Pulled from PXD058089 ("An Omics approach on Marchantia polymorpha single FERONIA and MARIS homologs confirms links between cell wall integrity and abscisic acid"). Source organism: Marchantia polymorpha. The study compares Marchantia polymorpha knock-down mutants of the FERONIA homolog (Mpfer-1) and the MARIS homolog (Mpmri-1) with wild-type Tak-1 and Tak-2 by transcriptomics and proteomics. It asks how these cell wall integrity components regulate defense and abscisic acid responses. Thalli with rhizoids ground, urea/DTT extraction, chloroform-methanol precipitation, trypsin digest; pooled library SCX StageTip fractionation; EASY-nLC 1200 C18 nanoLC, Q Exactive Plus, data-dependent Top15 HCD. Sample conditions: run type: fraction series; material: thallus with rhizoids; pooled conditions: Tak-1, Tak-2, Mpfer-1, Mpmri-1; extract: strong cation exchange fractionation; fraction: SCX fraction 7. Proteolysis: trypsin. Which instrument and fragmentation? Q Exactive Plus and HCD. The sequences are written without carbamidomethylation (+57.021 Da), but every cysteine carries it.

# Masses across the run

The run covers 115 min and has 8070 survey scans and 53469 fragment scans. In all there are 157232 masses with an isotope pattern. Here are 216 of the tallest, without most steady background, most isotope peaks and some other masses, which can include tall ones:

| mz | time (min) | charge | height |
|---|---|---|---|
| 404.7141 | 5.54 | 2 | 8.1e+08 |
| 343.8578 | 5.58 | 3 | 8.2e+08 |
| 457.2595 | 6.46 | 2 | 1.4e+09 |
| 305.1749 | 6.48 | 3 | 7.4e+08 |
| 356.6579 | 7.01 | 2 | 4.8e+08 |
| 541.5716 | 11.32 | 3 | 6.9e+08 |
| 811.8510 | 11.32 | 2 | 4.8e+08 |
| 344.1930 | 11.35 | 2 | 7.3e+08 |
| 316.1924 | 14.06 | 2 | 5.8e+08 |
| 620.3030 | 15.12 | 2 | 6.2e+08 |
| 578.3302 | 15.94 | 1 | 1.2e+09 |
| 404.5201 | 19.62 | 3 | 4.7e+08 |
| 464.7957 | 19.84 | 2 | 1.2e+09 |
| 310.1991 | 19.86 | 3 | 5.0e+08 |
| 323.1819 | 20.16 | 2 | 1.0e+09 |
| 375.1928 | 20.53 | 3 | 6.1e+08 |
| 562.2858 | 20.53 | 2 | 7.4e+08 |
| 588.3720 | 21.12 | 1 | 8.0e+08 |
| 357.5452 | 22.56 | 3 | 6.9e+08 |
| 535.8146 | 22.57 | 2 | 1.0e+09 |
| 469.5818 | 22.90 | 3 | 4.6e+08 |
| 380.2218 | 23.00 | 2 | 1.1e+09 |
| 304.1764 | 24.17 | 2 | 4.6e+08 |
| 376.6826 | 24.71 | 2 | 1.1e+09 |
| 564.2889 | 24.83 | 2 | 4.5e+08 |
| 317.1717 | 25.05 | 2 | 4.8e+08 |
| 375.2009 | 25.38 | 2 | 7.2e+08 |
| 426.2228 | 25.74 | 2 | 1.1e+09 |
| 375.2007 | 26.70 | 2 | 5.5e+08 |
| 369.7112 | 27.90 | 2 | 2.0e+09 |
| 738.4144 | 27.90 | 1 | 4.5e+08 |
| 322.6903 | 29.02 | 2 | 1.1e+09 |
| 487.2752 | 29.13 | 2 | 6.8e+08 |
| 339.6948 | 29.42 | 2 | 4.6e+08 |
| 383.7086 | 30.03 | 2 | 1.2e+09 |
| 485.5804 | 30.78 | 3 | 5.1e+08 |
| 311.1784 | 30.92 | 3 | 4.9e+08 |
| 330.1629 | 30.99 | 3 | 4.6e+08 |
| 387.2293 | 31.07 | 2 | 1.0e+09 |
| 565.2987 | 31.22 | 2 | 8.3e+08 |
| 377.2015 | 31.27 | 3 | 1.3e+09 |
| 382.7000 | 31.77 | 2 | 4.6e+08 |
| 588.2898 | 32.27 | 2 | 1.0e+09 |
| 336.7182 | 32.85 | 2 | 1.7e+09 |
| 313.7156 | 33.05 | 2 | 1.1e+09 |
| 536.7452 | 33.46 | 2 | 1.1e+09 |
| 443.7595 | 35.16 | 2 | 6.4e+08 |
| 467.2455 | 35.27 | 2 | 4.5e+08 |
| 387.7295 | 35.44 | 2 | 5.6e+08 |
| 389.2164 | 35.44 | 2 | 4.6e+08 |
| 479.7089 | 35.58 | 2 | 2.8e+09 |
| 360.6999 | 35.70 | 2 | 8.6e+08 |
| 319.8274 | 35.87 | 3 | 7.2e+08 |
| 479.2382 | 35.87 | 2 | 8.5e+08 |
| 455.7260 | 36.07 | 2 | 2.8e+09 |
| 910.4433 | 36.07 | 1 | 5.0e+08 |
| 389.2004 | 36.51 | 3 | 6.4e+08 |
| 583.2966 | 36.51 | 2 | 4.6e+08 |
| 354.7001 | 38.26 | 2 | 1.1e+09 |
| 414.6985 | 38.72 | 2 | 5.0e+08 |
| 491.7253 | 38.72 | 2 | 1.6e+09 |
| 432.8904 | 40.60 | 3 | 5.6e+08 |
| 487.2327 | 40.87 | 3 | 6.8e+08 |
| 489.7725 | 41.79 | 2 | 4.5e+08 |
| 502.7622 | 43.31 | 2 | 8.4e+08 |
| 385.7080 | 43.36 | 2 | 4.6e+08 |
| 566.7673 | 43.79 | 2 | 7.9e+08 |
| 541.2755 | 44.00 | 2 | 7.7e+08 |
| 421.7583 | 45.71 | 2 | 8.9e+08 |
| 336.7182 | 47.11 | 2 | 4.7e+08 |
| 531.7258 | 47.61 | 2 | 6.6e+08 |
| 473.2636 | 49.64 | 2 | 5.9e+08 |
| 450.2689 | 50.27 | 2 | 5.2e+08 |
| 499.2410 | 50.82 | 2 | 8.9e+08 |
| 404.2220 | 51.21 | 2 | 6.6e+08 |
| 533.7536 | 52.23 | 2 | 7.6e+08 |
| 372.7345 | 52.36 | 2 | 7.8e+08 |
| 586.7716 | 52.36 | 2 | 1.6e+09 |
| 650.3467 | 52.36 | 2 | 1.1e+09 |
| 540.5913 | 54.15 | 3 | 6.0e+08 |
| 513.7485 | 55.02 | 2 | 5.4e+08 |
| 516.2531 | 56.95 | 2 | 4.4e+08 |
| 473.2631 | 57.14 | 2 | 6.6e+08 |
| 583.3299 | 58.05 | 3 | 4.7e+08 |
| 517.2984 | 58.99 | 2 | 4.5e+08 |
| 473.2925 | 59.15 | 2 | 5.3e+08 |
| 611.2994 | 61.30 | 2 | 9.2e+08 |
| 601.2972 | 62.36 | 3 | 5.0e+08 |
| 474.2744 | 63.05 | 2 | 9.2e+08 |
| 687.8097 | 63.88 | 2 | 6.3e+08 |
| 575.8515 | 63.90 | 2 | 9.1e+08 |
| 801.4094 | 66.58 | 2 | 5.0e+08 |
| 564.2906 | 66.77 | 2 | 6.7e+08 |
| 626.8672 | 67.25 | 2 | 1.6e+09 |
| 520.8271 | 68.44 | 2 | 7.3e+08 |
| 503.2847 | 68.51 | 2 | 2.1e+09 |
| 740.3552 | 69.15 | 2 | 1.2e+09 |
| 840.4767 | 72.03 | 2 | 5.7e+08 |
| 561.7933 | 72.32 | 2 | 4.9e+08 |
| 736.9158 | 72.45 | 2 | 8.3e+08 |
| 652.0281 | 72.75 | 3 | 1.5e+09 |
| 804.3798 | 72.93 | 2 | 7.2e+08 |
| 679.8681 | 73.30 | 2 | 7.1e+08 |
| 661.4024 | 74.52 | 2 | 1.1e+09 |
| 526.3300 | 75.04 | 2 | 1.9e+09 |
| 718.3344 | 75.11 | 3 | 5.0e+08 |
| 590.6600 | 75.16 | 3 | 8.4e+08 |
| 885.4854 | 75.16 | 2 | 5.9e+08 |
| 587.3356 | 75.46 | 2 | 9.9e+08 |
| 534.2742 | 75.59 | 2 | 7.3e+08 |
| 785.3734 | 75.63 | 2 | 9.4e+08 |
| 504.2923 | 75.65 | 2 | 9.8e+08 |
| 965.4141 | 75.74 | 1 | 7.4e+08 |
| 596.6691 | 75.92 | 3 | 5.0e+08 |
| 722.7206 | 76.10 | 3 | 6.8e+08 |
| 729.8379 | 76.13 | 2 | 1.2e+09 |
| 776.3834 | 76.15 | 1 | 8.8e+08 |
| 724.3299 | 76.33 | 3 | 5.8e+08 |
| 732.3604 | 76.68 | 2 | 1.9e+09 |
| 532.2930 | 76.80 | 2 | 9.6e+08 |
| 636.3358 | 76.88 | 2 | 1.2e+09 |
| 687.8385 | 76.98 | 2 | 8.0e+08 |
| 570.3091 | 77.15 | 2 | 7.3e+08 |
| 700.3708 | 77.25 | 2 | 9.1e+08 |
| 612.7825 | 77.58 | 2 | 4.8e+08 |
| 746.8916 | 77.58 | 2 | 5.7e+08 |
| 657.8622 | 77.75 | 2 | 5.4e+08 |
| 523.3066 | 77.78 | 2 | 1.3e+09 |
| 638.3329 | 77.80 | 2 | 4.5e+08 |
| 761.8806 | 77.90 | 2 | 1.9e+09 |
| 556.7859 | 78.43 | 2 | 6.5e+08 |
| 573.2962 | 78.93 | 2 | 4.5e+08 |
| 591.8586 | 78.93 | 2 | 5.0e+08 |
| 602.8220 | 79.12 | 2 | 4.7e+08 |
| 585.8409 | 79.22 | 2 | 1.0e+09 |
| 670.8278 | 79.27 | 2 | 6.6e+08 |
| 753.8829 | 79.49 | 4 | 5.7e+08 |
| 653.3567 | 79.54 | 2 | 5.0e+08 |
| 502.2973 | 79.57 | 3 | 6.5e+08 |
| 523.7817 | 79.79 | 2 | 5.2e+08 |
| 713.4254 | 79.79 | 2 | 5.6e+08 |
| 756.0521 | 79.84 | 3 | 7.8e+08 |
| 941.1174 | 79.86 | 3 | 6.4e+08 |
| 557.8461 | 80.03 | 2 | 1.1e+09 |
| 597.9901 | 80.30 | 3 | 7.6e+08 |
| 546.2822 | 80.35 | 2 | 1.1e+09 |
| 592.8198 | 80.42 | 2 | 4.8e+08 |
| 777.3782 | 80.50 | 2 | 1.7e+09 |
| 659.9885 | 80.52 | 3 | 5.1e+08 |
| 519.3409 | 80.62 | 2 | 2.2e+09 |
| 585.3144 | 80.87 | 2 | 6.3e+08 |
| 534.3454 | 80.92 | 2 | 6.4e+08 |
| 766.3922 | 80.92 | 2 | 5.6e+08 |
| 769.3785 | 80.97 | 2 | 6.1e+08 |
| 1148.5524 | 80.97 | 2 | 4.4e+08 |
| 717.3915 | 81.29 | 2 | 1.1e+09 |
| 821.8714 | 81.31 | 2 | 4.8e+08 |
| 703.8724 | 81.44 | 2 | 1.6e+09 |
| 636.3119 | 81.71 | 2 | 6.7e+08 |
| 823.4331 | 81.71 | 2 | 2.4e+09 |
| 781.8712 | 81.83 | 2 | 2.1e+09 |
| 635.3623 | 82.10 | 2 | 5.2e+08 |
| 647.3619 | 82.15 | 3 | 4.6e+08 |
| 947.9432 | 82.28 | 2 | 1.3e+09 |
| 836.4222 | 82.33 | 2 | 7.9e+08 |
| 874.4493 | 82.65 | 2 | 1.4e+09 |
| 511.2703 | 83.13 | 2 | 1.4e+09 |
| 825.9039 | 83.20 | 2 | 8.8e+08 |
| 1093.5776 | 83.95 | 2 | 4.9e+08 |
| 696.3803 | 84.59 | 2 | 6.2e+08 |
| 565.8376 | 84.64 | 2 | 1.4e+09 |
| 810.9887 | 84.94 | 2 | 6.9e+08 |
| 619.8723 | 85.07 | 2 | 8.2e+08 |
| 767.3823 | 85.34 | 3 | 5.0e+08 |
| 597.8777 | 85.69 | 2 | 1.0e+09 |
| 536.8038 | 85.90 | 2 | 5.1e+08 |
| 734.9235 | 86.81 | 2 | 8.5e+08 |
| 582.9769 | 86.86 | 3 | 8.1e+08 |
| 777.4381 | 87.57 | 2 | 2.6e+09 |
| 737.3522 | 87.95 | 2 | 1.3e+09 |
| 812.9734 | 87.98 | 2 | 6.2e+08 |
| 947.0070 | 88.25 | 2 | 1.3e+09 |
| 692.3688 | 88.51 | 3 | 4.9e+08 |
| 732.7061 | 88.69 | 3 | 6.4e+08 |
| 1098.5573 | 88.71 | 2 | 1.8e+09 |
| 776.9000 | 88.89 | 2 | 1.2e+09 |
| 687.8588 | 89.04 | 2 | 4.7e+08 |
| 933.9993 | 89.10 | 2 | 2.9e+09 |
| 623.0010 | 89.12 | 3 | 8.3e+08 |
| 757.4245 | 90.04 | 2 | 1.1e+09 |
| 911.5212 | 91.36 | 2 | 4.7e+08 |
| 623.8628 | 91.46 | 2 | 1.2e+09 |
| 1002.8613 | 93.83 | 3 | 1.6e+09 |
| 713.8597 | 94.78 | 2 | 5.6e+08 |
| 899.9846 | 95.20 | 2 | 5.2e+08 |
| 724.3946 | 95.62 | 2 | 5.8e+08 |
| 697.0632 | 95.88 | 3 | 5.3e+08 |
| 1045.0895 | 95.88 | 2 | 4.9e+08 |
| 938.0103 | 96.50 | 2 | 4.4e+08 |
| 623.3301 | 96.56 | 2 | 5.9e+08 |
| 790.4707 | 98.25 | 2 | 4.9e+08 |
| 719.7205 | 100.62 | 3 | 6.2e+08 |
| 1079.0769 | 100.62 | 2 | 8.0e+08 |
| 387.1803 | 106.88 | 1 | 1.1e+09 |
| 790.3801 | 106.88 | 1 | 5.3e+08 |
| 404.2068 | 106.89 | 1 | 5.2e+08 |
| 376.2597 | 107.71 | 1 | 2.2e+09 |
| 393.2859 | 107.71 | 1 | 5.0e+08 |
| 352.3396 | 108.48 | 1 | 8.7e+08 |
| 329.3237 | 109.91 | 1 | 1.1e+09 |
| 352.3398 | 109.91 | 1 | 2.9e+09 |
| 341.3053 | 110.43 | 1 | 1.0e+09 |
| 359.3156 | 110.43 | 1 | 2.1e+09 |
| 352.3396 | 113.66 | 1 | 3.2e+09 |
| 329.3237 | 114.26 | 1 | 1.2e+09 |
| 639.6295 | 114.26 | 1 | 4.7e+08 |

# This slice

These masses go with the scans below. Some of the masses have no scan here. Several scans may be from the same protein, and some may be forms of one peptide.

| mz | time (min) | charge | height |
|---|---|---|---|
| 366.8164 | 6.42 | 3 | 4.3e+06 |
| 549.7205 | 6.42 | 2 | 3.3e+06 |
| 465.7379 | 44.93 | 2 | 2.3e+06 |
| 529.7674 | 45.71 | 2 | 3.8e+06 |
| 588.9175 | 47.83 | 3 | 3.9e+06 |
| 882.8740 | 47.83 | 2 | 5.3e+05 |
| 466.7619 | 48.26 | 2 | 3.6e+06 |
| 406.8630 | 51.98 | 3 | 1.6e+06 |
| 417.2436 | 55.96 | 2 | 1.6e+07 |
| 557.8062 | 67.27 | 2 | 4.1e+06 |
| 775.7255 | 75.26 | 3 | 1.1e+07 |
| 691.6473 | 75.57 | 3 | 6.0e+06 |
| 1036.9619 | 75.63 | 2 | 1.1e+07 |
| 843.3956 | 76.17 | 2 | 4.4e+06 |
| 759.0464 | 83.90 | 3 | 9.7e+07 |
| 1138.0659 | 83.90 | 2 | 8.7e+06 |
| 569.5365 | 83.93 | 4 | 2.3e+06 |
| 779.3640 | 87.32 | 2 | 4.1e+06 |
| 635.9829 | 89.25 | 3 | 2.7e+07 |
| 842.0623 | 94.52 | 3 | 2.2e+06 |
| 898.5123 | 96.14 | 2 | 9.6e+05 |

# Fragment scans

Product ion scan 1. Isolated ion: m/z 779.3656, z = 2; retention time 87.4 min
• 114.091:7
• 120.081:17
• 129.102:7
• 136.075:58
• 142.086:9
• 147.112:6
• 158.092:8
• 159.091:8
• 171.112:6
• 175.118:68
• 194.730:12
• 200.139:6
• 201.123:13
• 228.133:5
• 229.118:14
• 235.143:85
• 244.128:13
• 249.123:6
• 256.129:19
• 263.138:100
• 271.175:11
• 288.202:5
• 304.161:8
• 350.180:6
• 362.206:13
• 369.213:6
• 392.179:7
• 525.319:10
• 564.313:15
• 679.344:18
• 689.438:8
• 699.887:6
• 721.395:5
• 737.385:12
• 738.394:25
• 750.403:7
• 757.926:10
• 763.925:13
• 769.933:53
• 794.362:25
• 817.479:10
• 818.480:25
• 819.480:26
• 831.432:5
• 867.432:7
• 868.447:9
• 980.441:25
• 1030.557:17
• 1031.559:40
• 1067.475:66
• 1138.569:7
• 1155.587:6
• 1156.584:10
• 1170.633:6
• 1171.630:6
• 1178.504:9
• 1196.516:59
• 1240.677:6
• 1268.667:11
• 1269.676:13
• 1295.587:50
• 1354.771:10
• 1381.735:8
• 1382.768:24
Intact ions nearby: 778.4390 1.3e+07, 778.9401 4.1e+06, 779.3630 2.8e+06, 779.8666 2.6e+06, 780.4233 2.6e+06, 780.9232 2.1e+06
Shortlist:
- VYVESWDDFLER - high
Source protein: Signal recognition particle 9 kDa protein (MARPO_0042s0050, A0A2R6X1M6)
Assignments:
  120.081 immonium F
  136.075 immonium Y
  158.092 y1-NH3+
  159.091 immonium W
  175.118 y1+
  201.123 int. VE-CO
  229.118 int. VE
  235.143 a2+
  263.138 b2+
  304.161 y2+
  362.206 b3+
  392.179 int. YVE
  564.313 y4+
  679.344 y5+
  794.362 y6+
  980.441 y7+
  1067.475 y8+
  1178.504 y9-H2O+
  1196.516 y9+
  1295.587 y10+

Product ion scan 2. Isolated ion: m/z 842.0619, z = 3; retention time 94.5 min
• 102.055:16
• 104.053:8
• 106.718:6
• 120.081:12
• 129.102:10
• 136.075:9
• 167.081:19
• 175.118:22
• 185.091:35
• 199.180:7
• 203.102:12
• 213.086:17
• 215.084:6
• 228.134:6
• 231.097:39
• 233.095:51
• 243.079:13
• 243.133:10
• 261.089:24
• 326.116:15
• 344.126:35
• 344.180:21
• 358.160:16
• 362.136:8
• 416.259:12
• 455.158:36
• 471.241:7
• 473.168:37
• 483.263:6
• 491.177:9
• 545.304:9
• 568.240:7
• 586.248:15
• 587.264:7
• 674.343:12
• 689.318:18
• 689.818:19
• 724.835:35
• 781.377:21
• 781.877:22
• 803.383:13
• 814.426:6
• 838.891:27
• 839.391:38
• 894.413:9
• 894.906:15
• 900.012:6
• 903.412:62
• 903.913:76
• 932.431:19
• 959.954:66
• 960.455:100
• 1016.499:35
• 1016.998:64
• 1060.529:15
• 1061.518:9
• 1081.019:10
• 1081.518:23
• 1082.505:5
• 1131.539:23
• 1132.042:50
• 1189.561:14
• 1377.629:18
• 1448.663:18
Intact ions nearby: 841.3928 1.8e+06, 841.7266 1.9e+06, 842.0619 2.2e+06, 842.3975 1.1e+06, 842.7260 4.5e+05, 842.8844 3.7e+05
Shortlist: no peptide assigned

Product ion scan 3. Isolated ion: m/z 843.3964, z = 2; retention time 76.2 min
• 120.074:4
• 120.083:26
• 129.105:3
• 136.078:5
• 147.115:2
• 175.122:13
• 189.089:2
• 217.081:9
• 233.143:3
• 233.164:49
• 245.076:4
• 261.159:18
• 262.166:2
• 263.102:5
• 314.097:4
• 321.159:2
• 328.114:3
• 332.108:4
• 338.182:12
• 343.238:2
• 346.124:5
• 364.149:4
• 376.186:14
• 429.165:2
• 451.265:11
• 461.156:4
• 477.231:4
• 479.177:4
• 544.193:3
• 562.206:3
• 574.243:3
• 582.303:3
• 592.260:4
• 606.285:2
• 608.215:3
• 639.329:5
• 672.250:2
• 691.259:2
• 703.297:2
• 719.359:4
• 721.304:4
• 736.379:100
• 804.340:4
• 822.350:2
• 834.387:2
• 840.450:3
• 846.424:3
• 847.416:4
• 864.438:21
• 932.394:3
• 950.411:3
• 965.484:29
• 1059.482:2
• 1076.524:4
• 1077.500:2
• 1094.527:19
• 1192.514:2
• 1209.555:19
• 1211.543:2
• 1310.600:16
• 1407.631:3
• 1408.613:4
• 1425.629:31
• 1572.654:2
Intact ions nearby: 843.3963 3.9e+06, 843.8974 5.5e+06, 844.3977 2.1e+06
Shortlist:
- LFDTDETQPGMIYR - high
Source protein: SMP-30/Gluconolactonase/LRE-like region domain-containing protein (AXG93_492s1050, A0A176W3I4)
Assignments:
  217.081 int. DT
  233.164 a2+
  245.076 int. DE
  261.159 b2+
  263.102 int. FD
  314.097 int. DTD-H2O
  321.159 y2-NH3+
  328.114 int. TDE-H2O
  332.108 int. DTD
  338.182 y2+
  346.124 int. TDE
  364.149 int. FDT
  376.186 b3+
  451.265 y3+
  477.231 b4+
  479.177 int. FDTD
  582.303 y4+
  592.260 b5+
  639.329 y5+
  703.297 b6-H2O+
  719.359 y6-NH3+
  721.304 b6+
  736.379 y6+
  804.340 b7-H2O+
  822.350 b7+
  834.387 p-H2O++
  847.416 y7-NH3+
  864.438 y7+
  932.394 b8-H2O+
  950.411 b8+
  965.484 y8+
  1076.524 y9-H2O+
  1077.500 y9-NH3+
  1094.527 y9+
  1209.555 y10+
  1310.600 y11+
  1408.613 y12-NH3+
  1425.629 y12+

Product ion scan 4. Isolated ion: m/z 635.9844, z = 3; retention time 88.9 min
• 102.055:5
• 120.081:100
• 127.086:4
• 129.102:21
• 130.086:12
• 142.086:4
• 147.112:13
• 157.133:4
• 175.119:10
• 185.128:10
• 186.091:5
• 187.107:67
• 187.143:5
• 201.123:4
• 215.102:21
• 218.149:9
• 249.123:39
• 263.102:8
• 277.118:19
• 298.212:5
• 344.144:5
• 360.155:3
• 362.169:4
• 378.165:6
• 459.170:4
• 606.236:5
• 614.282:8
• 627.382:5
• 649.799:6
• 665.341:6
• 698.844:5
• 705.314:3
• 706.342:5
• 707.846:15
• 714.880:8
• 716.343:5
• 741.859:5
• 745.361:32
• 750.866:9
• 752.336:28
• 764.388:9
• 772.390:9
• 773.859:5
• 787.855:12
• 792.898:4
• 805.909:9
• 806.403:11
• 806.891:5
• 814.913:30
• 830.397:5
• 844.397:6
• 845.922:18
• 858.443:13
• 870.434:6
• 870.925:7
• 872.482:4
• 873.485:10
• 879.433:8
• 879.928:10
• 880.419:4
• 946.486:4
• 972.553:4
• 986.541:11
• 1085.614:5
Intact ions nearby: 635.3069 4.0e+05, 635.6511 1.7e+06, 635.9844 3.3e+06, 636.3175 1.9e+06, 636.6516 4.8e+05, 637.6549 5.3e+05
Shortlist:
- DVFDVEDVKLPTWADR isolated at M+1 - high
Source protein: BRISC and BRCA1-A complex member 2 (AXG93_815s1050, A0A176W053)
Assignments:
  102.055 immonium E
  120.081 immonium F
  175.119 y1+
  187.107 a2+
  215.102 b2+
  263.102 int. FD
  344.144 int. DVE
  362.169 b3+
  459.170 int. DVED
  665.341 y11++
  705.314 b6+
  714.880 y12++
  745.361 y6+
  772.390 y13++
  845.922 y14++
  858.443 y7+
  986.541 y8+
  1085.614 y9+

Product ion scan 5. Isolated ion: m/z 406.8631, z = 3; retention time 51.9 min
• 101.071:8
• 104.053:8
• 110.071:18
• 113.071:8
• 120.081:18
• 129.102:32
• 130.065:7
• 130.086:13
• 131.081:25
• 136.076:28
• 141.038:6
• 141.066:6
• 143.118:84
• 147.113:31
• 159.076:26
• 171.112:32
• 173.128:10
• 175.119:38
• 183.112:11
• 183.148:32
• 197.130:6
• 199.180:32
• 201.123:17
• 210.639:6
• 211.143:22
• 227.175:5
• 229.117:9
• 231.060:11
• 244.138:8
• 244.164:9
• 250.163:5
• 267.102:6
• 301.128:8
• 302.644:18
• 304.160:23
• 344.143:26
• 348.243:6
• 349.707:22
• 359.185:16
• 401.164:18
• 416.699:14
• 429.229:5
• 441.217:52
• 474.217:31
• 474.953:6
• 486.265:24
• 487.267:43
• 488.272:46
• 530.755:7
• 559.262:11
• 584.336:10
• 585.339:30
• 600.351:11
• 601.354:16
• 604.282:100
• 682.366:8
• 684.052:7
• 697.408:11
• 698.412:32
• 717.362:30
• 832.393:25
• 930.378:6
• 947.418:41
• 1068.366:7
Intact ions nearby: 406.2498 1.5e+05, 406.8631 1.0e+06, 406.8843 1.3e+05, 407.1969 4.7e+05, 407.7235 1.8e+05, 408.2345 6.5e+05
Shortlist:
- TGLDDIYHER - high
Source protein: DUF8204 domain-containing protein (Mp_7g03520, A0AAF6BVS7)
Assignments:
  110.071 immonium H
  131.081 a2+
  136.076 immonium Y
  141.066 b2-H2O+
  143.118 int. GL-CO
  159.076 b2+
  171.112 int. GL
  175.119 y1+
  201.123 int. LD-CO
  229.117 int. LD
  231.060 int. DD
  244.164 a3+
  301.128 int. YH
  302.644 y4++
  304.160 y2+
  344.143 int. LDD
  359.185 y5++
  401.164 int. GLDD
  416.699 y6++
  441.217 y3+
  474.217 y7++
  530.755 y8++
  559.262 y9++
  604.282 y4+
  717.362 y5+
  832.393 y6+
  947.418 y7+

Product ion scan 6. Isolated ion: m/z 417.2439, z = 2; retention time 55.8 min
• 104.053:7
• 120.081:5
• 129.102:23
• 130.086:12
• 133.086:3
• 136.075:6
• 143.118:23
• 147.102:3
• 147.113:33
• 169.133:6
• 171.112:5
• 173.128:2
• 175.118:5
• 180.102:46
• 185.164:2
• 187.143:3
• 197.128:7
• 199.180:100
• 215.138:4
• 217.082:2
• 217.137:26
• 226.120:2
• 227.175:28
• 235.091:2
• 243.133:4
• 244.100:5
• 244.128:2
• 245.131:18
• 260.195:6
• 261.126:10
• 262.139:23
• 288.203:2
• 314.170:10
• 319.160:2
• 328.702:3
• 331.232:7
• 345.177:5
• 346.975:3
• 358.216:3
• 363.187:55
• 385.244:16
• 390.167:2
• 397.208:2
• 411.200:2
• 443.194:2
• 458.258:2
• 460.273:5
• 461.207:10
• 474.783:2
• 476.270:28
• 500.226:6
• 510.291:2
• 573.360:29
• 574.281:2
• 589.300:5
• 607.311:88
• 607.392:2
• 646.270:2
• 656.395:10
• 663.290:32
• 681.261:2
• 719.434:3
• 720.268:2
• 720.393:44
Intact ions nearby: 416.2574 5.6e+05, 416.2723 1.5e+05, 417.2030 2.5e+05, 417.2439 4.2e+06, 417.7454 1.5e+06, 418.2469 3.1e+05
Shortlist:
- LM(ox)LEALK - high
Source protein: WPP domain-containing protein (AXG93_1543s1190, A0A176VYM4)
Assignments:
  104.053 immonium M
  129.102 y1-H2O+
  130.086 y1-NH3+
  147.113 y1+
  197.128 b2-CH4SO+
  260.195 y2+
  261.126 b2+
  331.232 y3+
  385.244 p-CH4SO++
  460.273 y4+
  510.291 b5-CH4SO+
  573.360 y5+
  574.281 b5+
  656.395 y6-CH4SO+
  720.393 y6+

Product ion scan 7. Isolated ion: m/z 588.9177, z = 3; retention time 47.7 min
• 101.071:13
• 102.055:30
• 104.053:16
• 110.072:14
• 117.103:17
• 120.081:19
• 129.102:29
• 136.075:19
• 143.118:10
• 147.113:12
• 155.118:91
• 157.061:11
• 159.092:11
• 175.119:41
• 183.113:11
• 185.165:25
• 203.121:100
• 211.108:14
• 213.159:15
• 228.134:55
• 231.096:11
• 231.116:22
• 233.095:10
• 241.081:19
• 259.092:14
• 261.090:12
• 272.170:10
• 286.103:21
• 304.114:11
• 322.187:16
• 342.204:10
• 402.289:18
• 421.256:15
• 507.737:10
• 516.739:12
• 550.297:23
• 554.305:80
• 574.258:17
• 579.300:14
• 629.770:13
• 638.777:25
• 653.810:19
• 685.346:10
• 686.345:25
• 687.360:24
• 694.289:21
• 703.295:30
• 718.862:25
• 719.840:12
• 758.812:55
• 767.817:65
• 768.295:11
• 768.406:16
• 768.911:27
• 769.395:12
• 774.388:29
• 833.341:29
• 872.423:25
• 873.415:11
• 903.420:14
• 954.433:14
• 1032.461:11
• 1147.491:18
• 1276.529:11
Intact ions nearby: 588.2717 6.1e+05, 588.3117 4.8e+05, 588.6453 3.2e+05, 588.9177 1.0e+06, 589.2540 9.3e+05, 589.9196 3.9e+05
Shortlist:
- VMEEEDEESHEVFR - high
Source protein: SMP-30/Gluconolactonase/LRE-like region domain-containing protein (AXG93_492s1050, A0A176W3I4)
Assignments:
  102.055 immonium E
  104.053 immonium M
  110.072 immonium H
  120.081 immonium F
  175.119 y1+
  203.121 a2+
  231.096 int. EE-CO
  231.116 b2+
  233.095 int. ME-CO
  241.081 int. EE-H2O
  259.092 int. EE
  261.090 int. ME
  322.187 y2+
  421.256 y3+
  507.737 y8-H2O++
  516.739 y8++
  550.297 y4+
  574.258 y9++
  629.770 y10-H2O++
  638.777 y10++
  687.360 y5+
  694.289 y11-H2O++
  703.295 y11++
  758.812 y12-H2O++
  767.817 y12++
  774.388 y6+
  833.341 y13++
  903.420 y7+
  1032.461 y8+
  1147.491 y9+
  1276.529 y10+

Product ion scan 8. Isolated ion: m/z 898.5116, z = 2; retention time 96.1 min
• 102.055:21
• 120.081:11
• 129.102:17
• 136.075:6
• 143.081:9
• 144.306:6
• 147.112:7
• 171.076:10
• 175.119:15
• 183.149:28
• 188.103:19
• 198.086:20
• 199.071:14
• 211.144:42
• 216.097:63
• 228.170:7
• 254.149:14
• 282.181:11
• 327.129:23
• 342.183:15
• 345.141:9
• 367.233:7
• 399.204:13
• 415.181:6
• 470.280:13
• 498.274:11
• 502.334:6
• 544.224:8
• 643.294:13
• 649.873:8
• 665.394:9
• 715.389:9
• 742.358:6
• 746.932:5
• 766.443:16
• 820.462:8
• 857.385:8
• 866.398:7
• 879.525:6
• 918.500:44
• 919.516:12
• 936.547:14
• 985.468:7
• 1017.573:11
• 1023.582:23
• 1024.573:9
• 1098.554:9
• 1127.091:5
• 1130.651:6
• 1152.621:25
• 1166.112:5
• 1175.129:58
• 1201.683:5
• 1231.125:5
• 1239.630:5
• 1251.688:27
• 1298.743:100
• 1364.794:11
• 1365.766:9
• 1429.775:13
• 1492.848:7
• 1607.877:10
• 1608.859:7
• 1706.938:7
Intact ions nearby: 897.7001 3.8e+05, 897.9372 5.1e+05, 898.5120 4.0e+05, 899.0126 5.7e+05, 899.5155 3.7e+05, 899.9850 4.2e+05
Shortlist:
- GVPIMPALVPQLEYLR - high
Source protein: BRISC and BRCA1-A complex member 2 (AXG93_815s1050, A0A176W053)
Assignments:
  102.055 immonium E
  129.102 a2+
  136.075 immonium Y
  175.119 y1+
  254.149 b3+
  282.181 int. PAL
  342.183 int. PIM
  367.233 b4+
  470.280 a5+
  498.274 b5+
  649.873 y11++
  715.389 y12++
  820.462 y14++
  918.500 y7+
  1017.573 y8+
  1130.651 y9+
  1201.683 y10+
  1298.743 y11+
  1429.775 y12+

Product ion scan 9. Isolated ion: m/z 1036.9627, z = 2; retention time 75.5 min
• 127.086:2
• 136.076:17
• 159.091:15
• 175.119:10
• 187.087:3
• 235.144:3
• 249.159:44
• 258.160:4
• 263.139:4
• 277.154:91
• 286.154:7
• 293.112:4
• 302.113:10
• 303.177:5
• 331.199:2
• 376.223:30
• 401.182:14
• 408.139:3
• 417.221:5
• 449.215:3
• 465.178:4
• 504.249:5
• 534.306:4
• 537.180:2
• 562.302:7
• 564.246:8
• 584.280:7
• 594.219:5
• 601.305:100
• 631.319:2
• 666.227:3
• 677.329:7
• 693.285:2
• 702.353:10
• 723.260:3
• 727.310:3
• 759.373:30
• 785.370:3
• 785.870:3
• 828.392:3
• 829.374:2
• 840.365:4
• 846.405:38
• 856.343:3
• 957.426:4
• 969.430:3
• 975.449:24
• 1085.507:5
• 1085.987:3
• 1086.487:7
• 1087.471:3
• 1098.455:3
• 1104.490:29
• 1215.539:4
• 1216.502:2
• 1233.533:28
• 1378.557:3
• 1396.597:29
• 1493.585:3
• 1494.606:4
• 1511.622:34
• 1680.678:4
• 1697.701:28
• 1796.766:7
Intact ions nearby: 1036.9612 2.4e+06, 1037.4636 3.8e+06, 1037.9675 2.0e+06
Shortlist:
- IYVWDYEEESGTPSNQR - high
Source protein: SMP-30/Gluconolactonase/LRE-like region domain-containing protein (AXG93_492s1050, A0A176W3I4)
Assignments:
  136.076 immonium Y
  159.091 immonium W
  175.119 y1+
  235.144 int. YV-CO
  249.159 a2+
  263.139 int. YV
  277.154 b2+
  286.154 y2-NH3+
  293.112 int. YE
  302.113 int. WD
  303.177 y2+
  376.223 b3+
  401.182 int. VWD
  408.139 int. DYE
  417.221 y3+
  449.215 int. YVW
  465.178 int. WDY
  504.249 y4+
  534.306 a4+
  537.180 int. DYEE
  562.302 b4+
  564.246 int. YVWD
  584.280 y5-NH3+
  594.219 int. WDYE
  601.305 y5+
  677.329 b5+
  702.353 y6+
  759.373 y7+
  828.392 y8-H2O+
  829.374 y8-NH3+
  846.405 y8+
  969.430 b7+
  975.449 y9+
  1086.487 y10-H2O+
  1087.471 y10-NH3+
  1104.490 y10+
  1216.502 y11-NH3+
  1233.533 y11+
  1396.597 y12+
  1494.606 y13-NH3+
  1511.622 y13+
  1680.678 y14-NH3+
  1697.701 y14+
  1796.766 y15+

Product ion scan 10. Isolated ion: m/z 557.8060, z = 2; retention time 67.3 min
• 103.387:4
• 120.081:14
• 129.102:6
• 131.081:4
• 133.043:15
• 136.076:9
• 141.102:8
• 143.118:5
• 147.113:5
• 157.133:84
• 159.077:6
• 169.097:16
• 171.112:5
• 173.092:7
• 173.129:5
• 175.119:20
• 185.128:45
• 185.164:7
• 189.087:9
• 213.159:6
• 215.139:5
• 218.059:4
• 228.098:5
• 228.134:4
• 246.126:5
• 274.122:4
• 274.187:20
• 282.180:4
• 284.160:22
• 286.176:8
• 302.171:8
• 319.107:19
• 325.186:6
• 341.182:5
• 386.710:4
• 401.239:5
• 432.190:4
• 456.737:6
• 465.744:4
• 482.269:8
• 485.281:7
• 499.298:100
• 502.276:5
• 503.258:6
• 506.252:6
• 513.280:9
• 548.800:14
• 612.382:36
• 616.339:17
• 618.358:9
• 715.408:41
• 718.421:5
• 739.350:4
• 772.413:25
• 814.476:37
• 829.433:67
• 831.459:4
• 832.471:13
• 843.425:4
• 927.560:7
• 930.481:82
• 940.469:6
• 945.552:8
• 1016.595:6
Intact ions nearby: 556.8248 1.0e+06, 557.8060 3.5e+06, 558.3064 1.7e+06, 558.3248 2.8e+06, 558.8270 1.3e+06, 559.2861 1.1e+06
Shortlist:
- ALTGCLPNLR - high
Source protein: WPP domain-containing protein (AXG93_1543s1190, A0A176VYM4)
Assignments:
  131.081 int. TG-CO
  133.043 immonium C(cam)
  157.133 a2+
  159.077 int. TG
  175.119 y1+
  185.128 b2+
  215.139 int. LT
  218.059 int. GC
  228.134 int. NL
  246.126 int. CL-CO
  274.122 int. CL
  286.176 b3+
  319.107 int. TGC
  325.186 b4-H2O+
  386.710 y6++
  432.190 int. LTGC
  456.737 y8-H2O++
  465.744 y8++
  482.269 y4-NH3+
  499.298 y4+
  513.280 y9-H2O++
  548.800 p-H2O++
  612.382 y5+
  772.413 y6+
  829.433 y7+
  930.481 y8+
Probably co-isolated: TSIVVLNDVR, charge 2, m/z 558.32; its peaks: b2+ 189.087, y2+ 274.187, b3+ 302.171, b4+ 401.239, y4+ 503.258, y5+ 616.339, y6+ 715.408, y7+ 814.476, y8+ 927.560

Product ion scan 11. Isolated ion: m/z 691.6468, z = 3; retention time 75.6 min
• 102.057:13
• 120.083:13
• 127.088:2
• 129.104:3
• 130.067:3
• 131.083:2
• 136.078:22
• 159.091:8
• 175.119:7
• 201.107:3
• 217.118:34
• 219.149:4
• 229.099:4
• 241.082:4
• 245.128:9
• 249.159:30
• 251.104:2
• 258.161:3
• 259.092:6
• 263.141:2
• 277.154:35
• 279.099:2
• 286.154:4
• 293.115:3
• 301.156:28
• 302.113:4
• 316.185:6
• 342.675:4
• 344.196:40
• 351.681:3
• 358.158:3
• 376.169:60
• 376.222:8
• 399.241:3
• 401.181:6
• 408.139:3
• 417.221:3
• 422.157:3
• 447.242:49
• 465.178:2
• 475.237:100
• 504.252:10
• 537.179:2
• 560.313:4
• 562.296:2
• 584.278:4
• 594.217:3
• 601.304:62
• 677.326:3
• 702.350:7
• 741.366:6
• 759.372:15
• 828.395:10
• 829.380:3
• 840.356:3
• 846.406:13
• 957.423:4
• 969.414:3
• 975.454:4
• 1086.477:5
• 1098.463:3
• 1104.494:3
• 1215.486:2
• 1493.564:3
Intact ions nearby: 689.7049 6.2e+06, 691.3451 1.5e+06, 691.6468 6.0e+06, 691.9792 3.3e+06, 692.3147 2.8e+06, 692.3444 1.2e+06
The same neutral mass as scan 9, in a different charge state and at about the same time. The peaks in common include that scan's y3+, y4+, y5+, y6+, y7+, y8+, y9+ and y10+.
Shortlist:
- IYVWDYEEESGTPSNQR - high
Source protein: SMP-30/Gluconolactonase/LRE-like region domain-containing protein (AXG93_492s1050, A0A176W3I4)
Assignments:
  136.078 immonium Y
  159.091 immonium W
  175.119 y1+
  241.082 int. EE-H2O
  249.159 a2+
  251.104 int. DY-CO
  259.092 int. EE
  263.141 int. YV
  277.154 b2+
  279.099 int. DY
  286.154 y2-NH3+
  293.115 int. YE
  301.156 y5++
  302.113 int. WD
  342.675 y6-H2O++
  351.681 y6++
  376.222 b3+
  401.181 int. VWD
  408.139 int. DYE
  417.221 y3+
  422.157 int. YEE
  465.178 int. WDY
  504.252 y4+
  537.179 int. DYEE
  562.296 b4+
  584.278 y5-NH3+
  594.217 int. WDYE
  601.304 y5+
  677.326 b5+
  702.350 y6+
  741.366 y7-H2O+
  759.372 y7+
  828.395 y8-H2O+
  829.380 y8-NH3+
  840.356 y14-H2O++
  846.406 y8+
  975.454 y9+
  1086.477 y10-H2O+
  1104.494 y10+

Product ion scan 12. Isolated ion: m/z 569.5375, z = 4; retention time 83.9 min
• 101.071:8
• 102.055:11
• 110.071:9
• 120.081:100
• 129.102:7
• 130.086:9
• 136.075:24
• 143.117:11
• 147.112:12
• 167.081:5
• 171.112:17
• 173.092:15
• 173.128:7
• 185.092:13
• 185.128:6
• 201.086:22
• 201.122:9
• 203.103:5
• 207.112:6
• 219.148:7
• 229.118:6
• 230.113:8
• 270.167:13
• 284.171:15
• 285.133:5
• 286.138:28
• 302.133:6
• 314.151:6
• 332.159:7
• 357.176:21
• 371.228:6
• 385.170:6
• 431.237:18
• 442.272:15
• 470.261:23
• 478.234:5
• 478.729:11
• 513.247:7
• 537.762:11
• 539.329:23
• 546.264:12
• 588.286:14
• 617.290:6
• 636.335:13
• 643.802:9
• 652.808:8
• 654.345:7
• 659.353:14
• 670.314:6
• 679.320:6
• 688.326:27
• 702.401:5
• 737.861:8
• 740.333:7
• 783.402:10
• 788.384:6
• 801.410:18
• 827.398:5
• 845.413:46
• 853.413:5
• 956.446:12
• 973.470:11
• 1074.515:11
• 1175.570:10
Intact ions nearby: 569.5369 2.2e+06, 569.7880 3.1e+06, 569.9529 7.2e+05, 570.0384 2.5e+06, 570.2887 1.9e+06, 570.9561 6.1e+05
Shortlist:
- LGDLAPSFVAETTQGEIDFHK - high
Source protein: Peroxiredoxin (AXG93_903s1190, A0A176VZA8)
Assignments:
  101.071 immonium Q
  102.055 immonium E
  110.071 immonium H
  120.081 immonium F
  129.102 y1-H2O+
  130.086 y1-NH3+
  143.117 a2+
  147.112 y1+
  167.081 int. PS-H2O
  171.112 b2+
  173.092 int. AE-CO
  185.092 int. PS
  185.128 int. LA
  201.086 int. AE
  201.122 int. DL-CO
  203.103 int. TT
  229.118 int. DL
  230.113 int. TQ
  284.171 y2+
  285.133 int. FH
  286.138 b3+
  302.133 int. AET
  314.151 int. PSF-H2O
  332.159 int. PSF
  357.176 int. GDLA
  431.237 y3+
  470.261 b5+
  478.234 y8-H2O++
  478.729 y8-NH3++
  513.247 int. IDFH
  537.762 y9++
  546.264 y4+
  588.286 y10++
  636.335 b7-H2O+
  643.802 y11-H2O++
  652.808 y11++
  654.345 b7+
  659.353 y5+
  679.320 y12-H2O++
  688.326 y12++
  737.861 y13++
  783.402 b8-H2O+
  788.384 y6+
  801.410 b8+
  827.398 y7-H2O+
  845.413 y7+
  956.446 y8-NH3+
  973.470 y8+
  1074.515 y9+
  1175.570 y10+

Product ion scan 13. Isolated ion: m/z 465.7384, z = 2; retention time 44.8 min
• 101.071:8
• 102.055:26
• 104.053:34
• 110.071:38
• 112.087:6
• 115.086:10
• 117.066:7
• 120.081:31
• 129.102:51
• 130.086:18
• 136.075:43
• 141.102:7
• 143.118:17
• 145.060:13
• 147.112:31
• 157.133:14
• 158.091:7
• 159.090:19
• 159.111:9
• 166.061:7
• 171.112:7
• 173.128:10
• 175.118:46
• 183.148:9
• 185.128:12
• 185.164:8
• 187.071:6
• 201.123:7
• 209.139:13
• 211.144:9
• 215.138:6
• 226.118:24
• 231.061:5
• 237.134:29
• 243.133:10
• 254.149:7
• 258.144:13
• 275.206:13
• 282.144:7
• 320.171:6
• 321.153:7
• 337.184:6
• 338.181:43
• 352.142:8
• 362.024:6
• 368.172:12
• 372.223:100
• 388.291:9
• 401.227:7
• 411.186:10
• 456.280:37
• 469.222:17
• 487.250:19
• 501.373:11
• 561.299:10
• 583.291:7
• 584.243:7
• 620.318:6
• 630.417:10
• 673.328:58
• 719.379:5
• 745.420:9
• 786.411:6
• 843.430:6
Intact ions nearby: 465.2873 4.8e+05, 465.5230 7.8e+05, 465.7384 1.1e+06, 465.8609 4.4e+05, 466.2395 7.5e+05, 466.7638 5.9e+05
Shortlist:
- SGIWDPQK - high
Source protein: SMP-30/Gluconolactonase/LRE-like region domain-containing protein (AXG93_492s1050, A0A176W3I4)
Assignments:
  101.071 immonium Q
  117.066 a2+
  129.102 y1-H2O+
  130.086 y1-NH3+
  145.060 b2+
  147.112 y1+
  159.090 immonium W
  258.144 b3+
  372.223 y3+
  487.250 y4+
  673.328 y5+
  786.411 y6+
  843.430 y7+

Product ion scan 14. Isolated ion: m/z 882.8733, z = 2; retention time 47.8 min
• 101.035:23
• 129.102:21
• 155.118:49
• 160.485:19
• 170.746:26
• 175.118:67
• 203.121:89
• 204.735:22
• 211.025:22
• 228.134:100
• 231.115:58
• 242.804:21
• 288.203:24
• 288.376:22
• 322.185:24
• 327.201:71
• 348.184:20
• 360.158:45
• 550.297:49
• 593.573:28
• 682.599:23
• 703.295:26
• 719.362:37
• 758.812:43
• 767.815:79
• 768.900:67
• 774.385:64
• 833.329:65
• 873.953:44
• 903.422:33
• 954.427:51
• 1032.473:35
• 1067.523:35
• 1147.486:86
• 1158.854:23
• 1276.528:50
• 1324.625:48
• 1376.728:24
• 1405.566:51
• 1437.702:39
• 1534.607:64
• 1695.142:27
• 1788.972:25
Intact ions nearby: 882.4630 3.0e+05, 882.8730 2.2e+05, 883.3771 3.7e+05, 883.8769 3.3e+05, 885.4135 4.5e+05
Same neutral mass as scan 7, in a different charge state and at about the same time. Recurring here: scan 7's y6+, y7+, y8+, y9+, y10+, y11++, y12++ and y13++.
Shortlist:
- VMEEEDEESHEVFR - high
Source protein: SMP-30/Gluconolactonase/LRE-like region domain-containing protein (AXG93_492s1050, A0A176W3I4)
Assignments:
  175.118 y1+
  203.121 a2+
  231.115 b2+
  322.185 y2+
  360.158 b3+
  550.297 y4+
  703.295 y11++
  758.812 y12-H2O++
  767.815 y12++
  774.385 y6+
  833.329 y13++
  903.422 y7+
  1032.473 y8+
  1147.486 y9+
  1276.528 y10+
  1405.566 y11+
  1534.607 y12+

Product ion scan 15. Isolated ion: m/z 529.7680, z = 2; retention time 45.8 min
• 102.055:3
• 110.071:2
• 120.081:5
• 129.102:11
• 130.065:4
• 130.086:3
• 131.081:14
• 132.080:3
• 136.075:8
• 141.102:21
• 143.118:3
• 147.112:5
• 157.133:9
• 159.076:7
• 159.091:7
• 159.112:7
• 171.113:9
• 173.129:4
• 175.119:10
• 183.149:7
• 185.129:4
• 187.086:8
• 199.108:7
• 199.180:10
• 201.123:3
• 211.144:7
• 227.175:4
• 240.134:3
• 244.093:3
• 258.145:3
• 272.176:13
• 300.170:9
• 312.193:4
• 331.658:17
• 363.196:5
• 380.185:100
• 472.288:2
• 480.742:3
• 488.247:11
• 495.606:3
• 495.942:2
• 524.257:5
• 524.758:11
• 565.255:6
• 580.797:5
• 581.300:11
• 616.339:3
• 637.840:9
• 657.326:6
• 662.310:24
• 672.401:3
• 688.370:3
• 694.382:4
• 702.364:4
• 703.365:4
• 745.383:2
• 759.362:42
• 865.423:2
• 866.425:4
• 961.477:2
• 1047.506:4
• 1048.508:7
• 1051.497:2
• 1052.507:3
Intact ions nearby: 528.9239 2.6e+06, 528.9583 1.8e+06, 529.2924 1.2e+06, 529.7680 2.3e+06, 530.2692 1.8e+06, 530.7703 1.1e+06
Shortlist:
- LWPPSDSTR - high
Source protein: WPP domain-containing protein (AXG93_1543s1190, A0A176VYM4)
Assignments:
  159.091 immonium W
  175.119 y1+
  272.176 a2+
  300.170 b2+
  331.658 y6++
  363.196 y3+
  380.185 y7++
  565.255 y5+
  662.310 y6+
  759.362 y7+
Probably co-isolated: TPLIISGSAEKPSER, charge 3, m/z 528.96; its peaks: b2+ 199.108, b3+ 312.193, y4+ 488.247, y5+ 616.339, y6+ 745.383, y10+ 1047.506

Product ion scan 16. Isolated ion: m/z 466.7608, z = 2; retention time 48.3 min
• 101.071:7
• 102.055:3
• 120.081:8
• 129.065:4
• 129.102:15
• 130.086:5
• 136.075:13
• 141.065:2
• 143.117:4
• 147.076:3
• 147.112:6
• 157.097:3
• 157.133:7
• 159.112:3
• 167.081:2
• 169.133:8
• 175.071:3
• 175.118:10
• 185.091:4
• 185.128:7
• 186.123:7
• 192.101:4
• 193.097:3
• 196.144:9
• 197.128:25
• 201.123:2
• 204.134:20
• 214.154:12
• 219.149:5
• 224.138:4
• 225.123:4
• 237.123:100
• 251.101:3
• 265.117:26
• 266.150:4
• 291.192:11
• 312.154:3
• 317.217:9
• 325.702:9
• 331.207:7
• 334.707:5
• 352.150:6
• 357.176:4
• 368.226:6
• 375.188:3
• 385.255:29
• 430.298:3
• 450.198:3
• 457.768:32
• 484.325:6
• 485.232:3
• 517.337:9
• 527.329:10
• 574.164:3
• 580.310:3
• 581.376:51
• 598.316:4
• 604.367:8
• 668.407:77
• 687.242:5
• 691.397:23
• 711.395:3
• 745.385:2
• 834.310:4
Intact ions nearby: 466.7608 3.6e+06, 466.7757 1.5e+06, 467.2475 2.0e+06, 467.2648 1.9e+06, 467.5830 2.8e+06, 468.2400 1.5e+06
Shortlist:
- TYSPVPIR - fairly high
Source protein: BRISC and BRCA1-A complex member 2 (AXG93_815s1050, A0A176W053)
Assignments:
  136.075 immonium Y
  157.097 int. SP-CO
  167.081 int. SP-H2O
  169.133 int. PV-CO
  175.118 y1+
  185.091 int. SP
  197.128 int. PV
  237.123 a2+
  251.101 int. YS
  265.117 b2+
  291.192 y5++
  325.702 y6-H2O++
  334.707 y6++
  352.150 b3+
  368.226 y3-NH3+
  385.255 y3+
  484.325 y4+
  581.376 y5+
  668.407 y6+
Probably co-isolated: QLSSSLLGK, charge 2, m/z 466.77; its peaks: y1+ 147.112, y2+ 204.134, y3+ 317.217, y4+ 430.298, y5+ 517.337, y6+ 604.367, y7+ 691.397

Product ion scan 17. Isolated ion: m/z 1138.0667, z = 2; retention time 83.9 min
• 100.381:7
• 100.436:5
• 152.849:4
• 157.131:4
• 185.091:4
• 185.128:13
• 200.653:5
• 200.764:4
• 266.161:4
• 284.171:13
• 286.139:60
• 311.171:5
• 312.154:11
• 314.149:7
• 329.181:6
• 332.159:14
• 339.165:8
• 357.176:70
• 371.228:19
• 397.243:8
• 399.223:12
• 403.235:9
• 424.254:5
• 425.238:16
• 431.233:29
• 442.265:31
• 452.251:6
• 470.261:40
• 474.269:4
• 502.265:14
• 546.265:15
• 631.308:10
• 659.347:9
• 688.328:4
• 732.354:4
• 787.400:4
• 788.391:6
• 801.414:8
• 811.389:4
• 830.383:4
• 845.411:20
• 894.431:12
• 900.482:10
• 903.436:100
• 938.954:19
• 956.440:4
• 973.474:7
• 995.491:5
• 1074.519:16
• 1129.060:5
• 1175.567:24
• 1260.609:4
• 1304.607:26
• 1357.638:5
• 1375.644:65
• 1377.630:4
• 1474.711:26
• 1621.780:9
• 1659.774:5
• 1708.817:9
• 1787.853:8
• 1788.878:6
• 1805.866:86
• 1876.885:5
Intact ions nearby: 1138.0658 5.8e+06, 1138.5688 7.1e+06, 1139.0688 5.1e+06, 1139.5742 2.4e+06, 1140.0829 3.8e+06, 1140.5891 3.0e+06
The same neutral mass as scan 12, in a different charge state and at about the same time. Recurring here: that scan's y4+, y5+, y6+, y7+, y8+, y9+, y10+ and y12++.
Shortlist:
- LGDLAPSFVAETTQGEIDFHK - high
Source protein: Peroxiredoxin (AXG93_903s1190, A0A176VZA8)
Assignments:
  185.091 int. PS
  185.128 int. LA
  266.161 y2-H2O+
  284.171 y2+
  286.139 b3+
  314.149 int. PSF-H2O
  332.159 int. PSF
  357.176 int. GDLA
  371.228 a4+
  399.223 b4+
  442.265 a5+
  452.251 b5-H2O+
  470.261 b5+
  502.265 int. PSFVA
  546.265 y4+
  631.308 int. PSFVAE
  659.347 y5+
  688.328 y12++
  788.391 y6+
  801.414 b8+
  811.389 y14++
  845.411 y7+
  894.431 y16-H2O++
  900.482 b9+
  903.436 y16++
  938.954 y17++
  956.440 y8-NH3+
  973.474 y8+
  995.491 y18++
  1074.519 y9+
  1129.060 p-H2O++
  1175.567 y10+
  1304.607 y11+
  1357.638 y12-H2O+
  1375.644 y12+
  1474.711 y13+
  1621.780 y14+
  1708.817 y15+
  1787.853 y16-H2O+
  1805.866 y16+
  1876.885 y17+

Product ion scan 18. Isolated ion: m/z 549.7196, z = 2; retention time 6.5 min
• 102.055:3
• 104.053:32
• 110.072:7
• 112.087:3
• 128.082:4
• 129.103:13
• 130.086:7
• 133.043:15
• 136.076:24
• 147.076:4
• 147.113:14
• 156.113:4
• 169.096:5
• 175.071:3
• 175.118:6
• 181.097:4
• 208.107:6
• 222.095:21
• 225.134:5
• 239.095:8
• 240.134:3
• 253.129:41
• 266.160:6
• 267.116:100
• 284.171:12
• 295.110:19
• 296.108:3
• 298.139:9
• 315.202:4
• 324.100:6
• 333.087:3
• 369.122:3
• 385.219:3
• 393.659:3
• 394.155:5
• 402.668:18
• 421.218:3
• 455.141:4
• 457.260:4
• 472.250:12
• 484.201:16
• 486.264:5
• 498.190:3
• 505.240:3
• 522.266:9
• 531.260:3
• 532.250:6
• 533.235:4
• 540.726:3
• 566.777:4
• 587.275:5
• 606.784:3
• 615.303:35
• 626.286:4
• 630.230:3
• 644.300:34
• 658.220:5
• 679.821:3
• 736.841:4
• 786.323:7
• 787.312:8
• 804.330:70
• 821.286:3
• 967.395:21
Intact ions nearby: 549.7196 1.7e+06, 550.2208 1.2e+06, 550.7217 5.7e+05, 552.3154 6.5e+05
Shortlist:
- MYCGDSTHK - high
Source protein: SMP-30/Gluconolactonase/LRE-like region domain-containing protein (AXG93_492s1050, A0A176W3I4)
Assignments:
  104.053 immonium M
  110.072 immonium H
  129.103 y1-H2O+
  130.086 y1-NH3+
  133.043 immonium C(cam)
  136.076 immonium Y
  147.113 y1+
  266.160 y2-H2O+
  267.116 a2+
  284.171 y2+
  295.110 b2+
  296.108 int. YC-CO
  324.100 int. YC
  333.087 int. CGD
  385.219 y3+
  393.659 y7-H2O++
  394.155 y7-NH3++
  402.668 y7++
  455.141 b3+
  472.250 y4+
  484.201 y8++
  587.275 y5+
  626.286 y6-H2O+
  644.300 y6+
  786.323 y7-H2O+
  804.330 y7+
  967.395 y8+

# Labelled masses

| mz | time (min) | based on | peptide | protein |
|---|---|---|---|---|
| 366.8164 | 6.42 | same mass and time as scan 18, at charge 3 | MYCGDSTHK | SMP-30/Gluconolactonase/LRE-like region domain-containing protein (A0A176W3I4) |
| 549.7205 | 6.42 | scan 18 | MYCGDSTHK | SMP-30/Gluconolactonase/LRE-like region domain-containing protein (A0A176W3I4) |
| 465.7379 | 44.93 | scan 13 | SGIWDPQK | SMP-30/Gluconolactonase/LRE-like region domain-containing protein (A0A176W3I4) |
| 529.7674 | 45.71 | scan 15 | LWPPSDSTR | WPP domain-containing protein (A0A176VYM4) |
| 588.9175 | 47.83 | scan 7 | VMEEEDEESHEVFR | SMP-30/Gluconolactonase/LRE-like region domain-containing protein (A0A176W3I4) |
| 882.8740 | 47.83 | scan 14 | VMEEEDEESHEVFR | SMP-30/Gluconolactonase/LRE-like region domain-containing protein (A0A176W3I4) |
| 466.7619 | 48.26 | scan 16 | TYSPVPIR | BRISC and BRCA1-A complex member 2 (A0A176W053) |
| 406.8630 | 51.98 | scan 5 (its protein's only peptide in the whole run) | TGLDDIYHER | DUF8204 domain-containing protein (A0AAF6BVS7) (rests on one peptide) |
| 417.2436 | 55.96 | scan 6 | LM(ox)LEALK | WPP domain-containing protein (A0A176VYM4) |
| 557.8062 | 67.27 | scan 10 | ALTGCLPNLR | WPP domain-containing protein (A0A176VYM4) |
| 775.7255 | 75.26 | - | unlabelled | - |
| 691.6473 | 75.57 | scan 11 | IYVWDYEEESGTPSNQR | SMP-30/Gluconolactonase/LRE-like region domain-containing protein (A0A176W3I4) |
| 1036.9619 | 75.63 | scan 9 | IYVWDYEEESGTPSNQR | SMP-30/Gluconolactonase/LRE-like region domain-containing protein (A0A176W3I4) |
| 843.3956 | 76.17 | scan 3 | LFDTDETQPGMIYR | SMP-30/Gluconolactonase/LRE-like region domain-containing protein (A0A176W3I4) |
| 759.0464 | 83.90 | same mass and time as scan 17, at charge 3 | LGDLAPSFVAETTQGEIDFHK | Peroxiredoxin (A0A176VZA8) |
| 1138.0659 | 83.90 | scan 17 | LGDLAPSFVAETTQGEIDFHK | Peroxiredoxin (A0A176VZA8) |
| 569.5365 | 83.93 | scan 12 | LGDLAPSFVAETTQGEIDFHK | Peroxiredoxin (A0A176VZA8) |
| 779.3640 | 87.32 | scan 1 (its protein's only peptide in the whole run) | VYVESWDDFLER | Signal recognition particle 9 kDa protein (A0A2R6X1M6) (rests on one peptide) |
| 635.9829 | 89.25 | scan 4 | DVFDVEDVKLPTWADR isolated at M+1 | BRISC and BRCA1-A complex member 2 (A0A176W053) |
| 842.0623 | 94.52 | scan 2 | unlabelled | - |
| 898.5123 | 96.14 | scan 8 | GVPIMPALVPQLEYLR | BRISC and BRCA1-A complex member 2 (A0A176W053) |

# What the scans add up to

- Scans 3, 7, 9, 11, 13, 14 and 18: 5 peptides of SMP-30/Gluconolactonase/LRE-like region domain-containing protein (AXG93_492s1050, A0A176W3I4). These scans cover residues 2-15, 26-33, 126-139, 169-177 and 179-195 of its 327 residues.
- Scans 4, 8 and 16: 3 peptides of BRISC and BRCA1-A complex member 2 (AXG93_815s1050, A0A176W053). These scans cover residues 7-30 and 271-286 of its 432 residues.
- Scans 6, 10 and 15: 3 peptides of WPP domain-containing protein (AXG93_1543s1190, A0A176VYM4). These scans cover residues 13-21, 87-93 and 369-378 of its 531 residues.